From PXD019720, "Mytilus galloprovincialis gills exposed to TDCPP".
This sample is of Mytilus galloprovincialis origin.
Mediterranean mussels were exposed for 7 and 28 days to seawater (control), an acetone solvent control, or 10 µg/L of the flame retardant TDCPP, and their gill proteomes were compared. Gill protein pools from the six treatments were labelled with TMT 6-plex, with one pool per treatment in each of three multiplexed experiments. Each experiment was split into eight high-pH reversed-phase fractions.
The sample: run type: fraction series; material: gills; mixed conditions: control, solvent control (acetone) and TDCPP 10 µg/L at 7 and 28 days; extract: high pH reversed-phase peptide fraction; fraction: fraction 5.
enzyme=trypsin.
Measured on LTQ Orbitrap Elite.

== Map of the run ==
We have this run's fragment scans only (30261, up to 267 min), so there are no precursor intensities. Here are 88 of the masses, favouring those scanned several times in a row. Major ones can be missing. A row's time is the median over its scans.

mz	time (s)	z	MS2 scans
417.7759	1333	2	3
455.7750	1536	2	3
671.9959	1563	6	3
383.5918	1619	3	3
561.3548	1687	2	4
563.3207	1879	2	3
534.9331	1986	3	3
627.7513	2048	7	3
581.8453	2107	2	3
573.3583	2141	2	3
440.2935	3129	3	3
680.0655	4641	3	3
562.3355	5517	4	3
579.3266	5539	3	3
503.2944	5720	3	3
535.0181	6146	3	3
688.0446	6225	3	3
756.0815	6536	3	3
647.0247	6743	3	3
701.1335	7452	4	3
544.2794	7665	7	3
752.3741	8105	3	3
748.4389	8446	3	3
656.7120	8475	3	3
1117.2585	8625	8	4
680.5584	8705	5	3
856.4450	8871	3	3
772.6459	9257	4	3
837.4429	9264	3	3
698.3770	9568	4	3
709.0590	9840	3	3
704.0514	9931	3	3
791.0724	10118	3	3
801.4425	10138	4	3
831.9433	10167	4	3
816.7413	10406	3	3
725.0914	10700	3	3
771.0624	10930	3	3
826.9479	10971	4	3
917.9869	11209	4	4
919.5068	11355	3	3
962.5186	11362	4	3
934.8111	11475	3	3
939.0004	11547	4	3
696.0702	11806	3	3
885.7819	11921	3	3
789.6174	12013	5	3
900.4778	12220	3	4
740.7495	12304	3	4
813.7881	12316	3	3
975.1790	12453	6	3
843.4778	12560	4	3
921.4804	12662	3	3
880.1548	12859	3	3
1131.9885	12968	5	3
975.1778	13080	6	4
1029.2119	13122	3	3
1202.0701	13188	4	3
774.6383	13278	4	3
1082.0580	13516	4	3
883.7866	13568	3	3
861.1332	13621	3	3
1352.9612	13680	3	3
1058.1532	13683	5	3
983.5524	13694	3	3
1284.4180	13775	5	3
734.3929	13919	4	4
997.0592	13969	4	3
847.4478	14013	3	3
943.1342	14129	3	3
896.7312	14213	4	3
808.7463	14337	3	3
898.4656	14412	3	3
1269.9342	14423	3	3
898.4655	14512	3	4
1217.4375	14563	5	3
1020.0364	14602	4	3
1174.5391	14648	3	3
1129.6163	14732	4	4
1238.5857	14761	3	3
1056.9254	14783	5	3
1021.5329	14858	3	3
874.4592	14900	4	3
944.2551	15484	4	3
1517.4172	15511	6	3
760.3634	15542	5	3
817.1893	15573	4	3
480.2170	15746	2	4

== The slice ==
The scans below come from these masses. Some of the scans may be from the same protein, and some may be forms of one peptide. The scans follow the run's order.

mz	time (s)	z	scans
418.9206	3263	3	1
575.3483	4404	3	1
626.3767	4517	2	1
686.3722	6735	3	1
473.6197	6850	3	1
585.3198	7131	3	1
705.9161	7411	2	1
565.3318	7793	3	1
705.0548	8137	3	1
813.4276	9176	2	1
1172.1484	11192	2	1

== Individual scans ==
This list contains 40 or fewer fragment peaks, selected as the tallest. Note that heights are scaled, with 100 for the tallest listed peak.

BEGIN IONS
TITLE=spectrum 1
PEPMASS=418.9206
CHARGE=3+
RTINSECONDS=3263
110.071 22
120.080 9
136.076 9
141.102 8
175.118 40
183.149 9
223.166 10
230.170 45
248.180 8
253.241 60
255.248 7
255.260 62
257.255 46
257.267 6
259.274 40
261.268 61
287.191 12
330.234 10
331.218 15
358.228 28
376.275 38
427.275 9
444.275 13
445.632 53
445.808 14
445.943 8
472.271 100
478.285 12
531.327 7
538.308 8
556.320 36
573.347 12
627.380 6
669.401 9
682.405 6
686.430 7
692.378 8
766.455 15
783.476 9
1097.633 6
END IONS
Peptide call: [TMT6plex]-GANPIEIRR [almost certain]
Source protein: Chaperonin GroEL (MGAL_10B065034, A0A8B6GSX9)
Annotated peaks: y1 = 175.118 | y2 = 331.218 | y4 = 573.347 | y5 = 686.430 | y6 = 783.476 | b1 = 287.191 | b2 = 358.228 | b3 = 472.271 | b5 = 682.405 | y3-NH3 = 427.275 | y4-NH3 = 556.320 | y5-NH3 = 669.401 | y6-NH3 = 766.455 | a2 = 330.234 | a3 = 444.275 | tag ion = 230.170

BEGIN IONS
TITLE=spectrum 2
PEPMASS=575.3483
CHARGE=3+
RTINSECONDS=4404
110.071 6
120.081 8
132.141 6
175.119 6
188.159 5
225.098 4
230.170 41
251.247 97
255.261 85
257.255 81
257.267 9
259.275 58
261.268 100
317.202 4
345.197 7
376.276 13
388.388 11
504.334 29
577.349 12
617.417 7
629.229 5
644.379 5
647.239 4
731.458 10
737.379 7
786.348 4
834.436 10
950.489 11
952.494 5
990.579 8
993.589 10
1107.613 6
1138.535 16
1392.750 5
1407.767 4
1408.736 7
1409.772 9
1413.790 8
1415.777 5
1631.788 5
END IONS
Peptide call: [TMT6plex]-DK[TMT6plex]YQNIGAK[TMT6plex] [highly likely]
Source protein: Chaperonin GroEL (MGAL_10B065034, A0A8B6GSX9)
Annotated peaks: y1 = 376.276 | y3 = 504.334 | y4 = 617.417 | y5 = 731.458 | b1 = 345.197 | b5 = 1107.613 | a1 = 317.202 | tag ion = 230.170

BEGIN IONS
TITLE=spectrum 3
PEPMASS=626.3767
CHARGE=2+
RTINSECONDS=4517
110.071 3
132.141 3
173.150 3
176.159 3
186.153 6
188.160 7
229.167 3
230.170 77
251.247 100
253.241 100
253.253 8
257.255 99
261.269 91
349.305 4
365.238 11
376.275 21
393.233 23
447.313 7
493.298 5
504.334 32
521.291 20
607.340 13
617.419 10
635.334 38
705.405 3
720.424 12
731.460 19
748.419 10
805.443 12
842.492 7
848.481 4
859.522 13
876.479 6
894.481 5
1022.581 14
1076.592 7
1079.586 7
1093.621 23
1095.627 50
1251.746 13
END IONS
Relative to scan 2, this peptide measures about 472.28 Da lighter. Recurring here: scan 2's y1, y3, y4 and y5. Shifted by that mass: scan 2's b5 to 635.334 (b3 here).
Peptide call: [TMT6plex]-YQNIGAK[TMT6plex] [almost certain]
Source protein: Chaperonin GroEL (MGAL_10B065034, A0A8B6GSX9)
Annotated peaks: y1 = 376.275 | y2 = 447.313 | y3 = 504.334 | y4 = 617.419 | y5 = 731.460 | y6 = 859.522 | b1 = 393.233 | b2 = 521.291 | b3 = 635.334 | b4 = 748.419 | b5 = 805.443 | b6 = 876.479 | y6-NH3 = 842.492 | a1 = 365.238 | a2 = 493.298 | a3 = 607.340 | a4 = 720.424 | a6 = 848.481 | parent = 1251.746 | tag ion = 230.170

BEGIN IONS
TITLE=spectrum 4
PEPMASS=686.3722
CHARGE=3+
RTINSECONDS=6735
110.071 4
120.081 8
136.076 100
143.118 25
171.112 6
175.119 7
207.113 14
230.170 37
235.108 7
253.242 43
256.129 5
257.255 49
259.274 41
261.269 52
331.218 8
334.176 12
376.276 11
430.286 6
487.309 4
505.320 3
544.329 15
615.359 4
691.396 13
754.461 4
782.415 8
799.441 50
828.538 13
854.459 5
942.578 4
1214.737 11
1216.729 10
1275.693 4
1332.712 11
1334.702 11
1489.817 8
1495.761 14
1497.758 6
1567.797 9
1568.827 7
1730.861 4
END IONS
Peptide call: GIYAYGFEK[TMT6plex]PSAIQQR [highly likely]
Source protein: RNA helicase (MGAL_10B032389, A0A8B6F7Z1)
Annotated peaks: y1 = 175.119 | y5 = 615.359 | y7 = 799.441 | y11 = 1489.817 | b2 = 171.112 | b3 = 334.176 | y7-NH3 = 782.415 | b12-H2O = 1495.761 | a2 = 143.118 | int. PSA = 256.129 | int. GFEK[TMT6plex] = 691.396 | F immonium = 120.081 | Y immonium = 136.076 | tag ion = 230.170

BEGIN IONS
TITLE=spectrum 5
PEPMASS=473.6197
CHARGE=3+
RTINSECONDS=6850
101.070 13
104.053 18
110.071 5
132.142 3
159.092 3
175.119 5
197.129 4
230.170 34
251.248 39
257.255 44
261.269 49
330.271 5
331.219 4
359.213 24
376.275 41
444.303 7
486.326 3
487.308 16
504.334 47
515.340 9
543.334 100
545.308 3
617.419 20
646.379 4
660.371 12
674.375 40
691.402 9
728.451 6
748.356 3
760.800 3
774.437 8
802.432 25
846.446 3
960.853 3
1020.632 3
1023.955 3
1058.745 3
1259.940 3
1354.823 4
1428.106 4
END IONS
Peptide call: [TMT6plex]-ELAMQIQK[TMT6plex] [almost certain]
Source protein: RNA helicase (MGAL_10B032389, A0A8B6F7Z1)
Annotated peaks: y1 = 376.275 | y2 = 504.334 | y3 = 617.419 | b1 = 359.213 | b3 = 543.334 | b4 = 674.375 | b5 = 802.432 | y2-H2O = 486.326 | y2-NH3 = 487.308 | y4-NH3 = 728.451 | a1 = 331.219 | a2 = 444.303 | a3 = 515.340 | a4 = 646.379 | a5 = 774.437 | Q immonium = 101.070 | M immonium = 104.053 | tag ion = 230.170

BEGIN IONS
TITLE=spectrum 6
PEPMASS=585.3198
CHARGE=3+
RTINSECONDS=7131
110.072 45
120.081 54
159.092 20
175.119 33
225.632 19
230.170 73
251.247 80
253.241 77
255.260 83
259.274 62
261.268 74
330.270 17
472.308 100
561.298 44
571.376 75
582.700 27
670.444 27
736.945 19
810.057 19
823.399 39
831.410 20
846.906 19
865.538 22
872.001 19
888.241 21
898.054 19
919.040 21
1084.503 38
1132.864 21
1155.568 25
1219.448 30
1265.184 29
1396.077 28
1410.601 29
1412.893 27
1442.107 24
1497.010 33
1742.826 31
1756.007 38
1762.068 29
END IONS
Peptide call: K[TMT6plex]NVVFNFDGDTLR [highly likely]
Source protein: Uncharacterized protein (MGAL_10B064534, A0A8B6EUQ5)
Annotated peaks: y1 = 175.119 | y5 = 561.298 | y7 = 823.399 | y9 = 1084.503 | b2 = 472.308 | b3 = 571.376 | b4 = 670.444 | a1 = 330.270 | F immonium = 120.081 | tag ion = 230.170

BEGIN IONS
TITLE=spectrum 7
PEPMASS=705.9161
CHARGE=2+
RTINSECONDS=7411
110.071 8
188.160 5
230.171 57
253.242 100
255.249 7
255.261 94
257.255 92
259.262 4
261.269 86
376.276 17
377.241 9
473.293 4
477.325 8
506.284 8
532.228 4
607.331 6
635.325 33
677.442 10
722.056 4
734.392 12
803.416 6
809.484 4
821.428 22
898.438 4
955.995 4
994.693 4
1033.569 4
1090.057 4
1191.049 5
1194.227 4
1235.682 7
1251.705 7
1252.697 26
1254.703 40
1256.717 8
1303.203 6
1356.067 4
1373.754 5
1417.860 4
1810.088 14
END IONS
Peptide call: [TMT6plex]-FEEVSITK[TMT6plex] [almost certain]
Source protein: Chaperonin GroEL (MGAL_10B065034, A0A8B6GSX9)
Annotated peaks: y1 = 376.276 | y2 = 477.325 | y4 = 677.442 | b1 = 377.241 | b2 = 506.284 | b3 = 635.325 | b4 = 734.392 | b5 = 821.428 | b5-H2O = 803.416 | a3 = 607.331 | tag ion = 230.171

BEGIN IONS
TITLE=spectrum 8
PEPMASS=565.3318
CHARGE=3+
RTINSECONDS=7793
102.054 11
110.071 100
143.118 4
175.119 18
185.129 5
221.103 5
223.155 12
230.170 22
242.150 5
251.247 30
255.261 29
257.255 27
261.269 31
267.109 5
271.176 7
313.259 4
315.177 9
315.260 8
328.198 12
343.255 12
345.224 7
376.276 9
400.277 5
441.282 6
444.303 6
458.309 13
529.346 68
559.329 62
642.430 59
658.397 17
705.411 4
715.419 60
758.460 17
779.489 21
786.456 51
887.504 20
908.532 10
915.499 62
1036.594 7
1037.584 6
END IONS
Peptide call: [TMT6plex]-ITDVGAEHIALGLR [almost certain]
Source protein: Leucine-rich repeat-containing protein 71 (MGAL_10B038159, A0A8B6HPP0)
Annotated peaks: y1 = 175.119 | y3 = 345.224 | y4 = 458.309 | y5 = 529.346 | y6 = 642.430 | y7 = 779.489 | y8 = 908.532 | y10 = 1036.594 | b1 = 343.255 | b2 = 444.303 | b3 = 559.329 | b4 = 658.397 | b5 = 715.419 | b6 = 786.456 | b7 = 915.499 | y2-NH3 = 271.176 | y3-NH3 = 328.198 | y4-NH3 = 441.282 | a1 = 315.260 | a6 = 758.460 | a7 = 887.504 | int. IA = 185.129 | int. ALG = 242.150 | int. EH = 267.109 | E immonium = 102.054 | H immonium = 110.071 | tag ion = 230.170

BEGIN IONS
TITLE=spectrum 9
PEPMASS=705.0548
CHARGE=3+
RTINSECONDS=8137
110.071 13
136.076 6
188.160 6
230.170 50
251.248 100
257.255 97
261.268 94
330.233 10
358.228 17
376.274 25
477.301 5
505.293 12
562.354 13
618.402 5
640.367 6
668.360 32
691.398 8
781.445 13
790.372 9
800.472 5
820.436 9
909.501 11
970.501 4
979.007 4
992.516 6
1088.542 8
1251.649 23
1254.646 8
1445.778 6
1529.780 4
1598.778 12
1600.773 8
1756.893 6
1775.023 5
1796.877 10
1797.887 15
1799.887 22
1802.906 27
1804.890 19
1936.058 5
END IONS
Peptide call: [TMT6plex]-QFYIQVEREEWK[TMT6plex] [almost certain]
Source protein: RNA helicase (MGAL_10B032389, A0A8B6F7Z1)
Annotated peaks: y1 = 376.274 | y2 = 562.354 | y3 = 691.398 | y4 = 820.436 | y9 = 1445.778 | b1 = 358.228 | b2 = 505.293 | b3 = 668.360 | b4 = 781.445 | b5 = 909.501 | y6-NH3 = 1088.542 | a1 = 330.233 | a2 = 477.301 | a3 = 640.367 | Y immonium = 136.076 | tag ion = 230.170

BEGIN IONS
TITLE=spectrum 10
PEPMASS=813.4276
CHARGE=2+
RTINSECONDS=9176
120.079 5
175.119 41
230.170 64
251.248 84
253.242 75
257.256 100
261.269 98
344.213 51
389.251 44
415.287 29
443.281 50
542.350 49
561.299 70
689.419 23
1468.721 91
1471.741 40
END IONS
Compared with scan 6, the neutral mass is about 128.10 Da lighter. Shared peaks include scan 6's y1 and y5. Moved by the same mass: scan 6's b2 to 344.213 (b1 here), b3 to 443.281 (b2 here), b4 to 542.350 (b3 here).
Peptide call: [TMT6plex]-NVVFNFDGDTLR [almost certain]
Source protein: Uncharacterized protein (MGAL_10B064534, A0A8B6EUQ5)
Annotated peaks: y1 = 175.119 | y3 = 389.251 | y5 = 561.299 | b1 = 344.213 | b2 = 443.281 | b3 = 542.350 | b4 = 689.419 | a2 = 415.287 | F immonium = 120.079 | tag ion = 230.170

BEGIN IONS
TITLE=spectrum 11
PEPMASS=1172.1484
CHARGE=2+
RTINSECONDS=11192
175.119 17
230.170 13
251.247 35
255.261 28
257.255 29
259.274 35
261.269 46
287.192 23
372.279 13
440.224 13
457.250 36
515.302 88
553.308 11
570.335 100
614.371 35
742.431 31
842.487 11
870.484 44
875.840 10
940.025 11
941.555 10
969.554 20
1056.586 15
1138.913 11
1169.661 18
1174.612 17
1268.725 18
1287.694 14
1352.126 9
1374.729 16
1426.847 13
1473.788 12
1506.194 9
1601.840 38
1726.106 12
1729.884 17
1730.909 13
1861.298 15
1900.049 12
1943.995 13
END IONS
Peptide call: [TMT6plex]-GIDVQQVSLVINYDLPANR [almost certain]
Source protein: RNA helicase (MGAL_10B032389, A0A8B6F7Z1)
Annotated peaks: y1 = 175.119 | y4 = 457.250 | y5 = 570.335 | y10 = 1174.612 | y11 = 1287.694 | y12 = 1374.729 | y13 = 1473.788 | y14 = 1601.840 | y17 = 1943.995 | b1 = 287.192 | b3 = 515.302 | b4 = 614.371 | b5 = 742.431 | b6 = 870.484 | b7 = 969.554 | b8 = 1056.586 | b9 = 1169.661 | b10 = 1268.725 | y4-NH3 = 440.224 | y5-NH3 = 553.308 | a2 = 372.279 | a6 = 842.487 | a7 = 941.555 | tag ion = 230.170

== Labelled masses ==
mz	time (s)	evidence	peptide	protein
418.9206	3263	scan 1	[TMT6plex]-GANPIEIRR	Chaperonin GroEL (A0A8B6GSX9)
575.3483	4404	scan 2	[TMT6plex]-DK[TMT6plex]YQNIGAK[TMT6plex]	Chaperonin GroEL (A0A8B6GSX9)
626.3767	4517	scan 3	[TMT6plex]-YQNIGAK[TMT6plex]	Chaperonin GroEL (A0A8B6GSX9)
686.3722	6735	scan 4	GIYAYGFEK[TMT6plex]PSAIQQR	RNA helicase (A0A8B6F7Z1)
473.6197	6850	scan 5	[TMT6plex]-ELAMQIQK[TMT6plex]	RNA helicase (A0A8B6F7Z1)
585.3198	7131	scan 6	K[TMT6plex]NVVFNFDGDTLR	Uncharacterized protein (A0A8B6EUQ5)
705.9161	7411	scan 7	[TMT6plex]-FEEVSITK[TMT6plex]	Chaperonin GroEL (A0A8B6GSX9)
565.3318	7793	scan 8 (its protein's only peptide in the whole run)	[TMT6plex]-ITDVGAEHIALGLR	Leucine-rich repeat-containing protein 71 (A0A8B6HPP0) (rests on one peptide)
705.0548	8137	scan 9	[TMT6plex]-QFYIQVEREEWK[TMT6plex]	RNA helicase (A0A8B6F7Z1)
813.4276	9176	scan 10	[TMT6plex]-NVVFNFDGDTLR	Uncharacterized protein (A0A8B6EUQ5)
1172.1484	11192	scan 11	[TMT6plex]-GIDVQQVSLVINYDLPANR	RNA helicase (A0A8B6F7Z1)

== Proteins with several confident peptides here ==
- Scans 1, 2, 3 and 7: 4 peptides of Chaperonin GroEL (MGAL_10B065034, A0A8B6GSX9). These scans cover residues 86-94, 132-140 and 343-350 of its 541 residues.
- Scans 4, 5, 9 and 11: 4 peptides of RNA helicase (MGAL_10B032389, A0A8B6F7Z1). These scans cover residues 200-215, 265-272, 401-412 and 488-506 of its 559 residues.
- Scans 6 and 10: 2 peptides of Uncharacterized protein (MGAL_10B064534, A0A8B6EUQ5). These scans cover residues 41-53 of its 178 residues.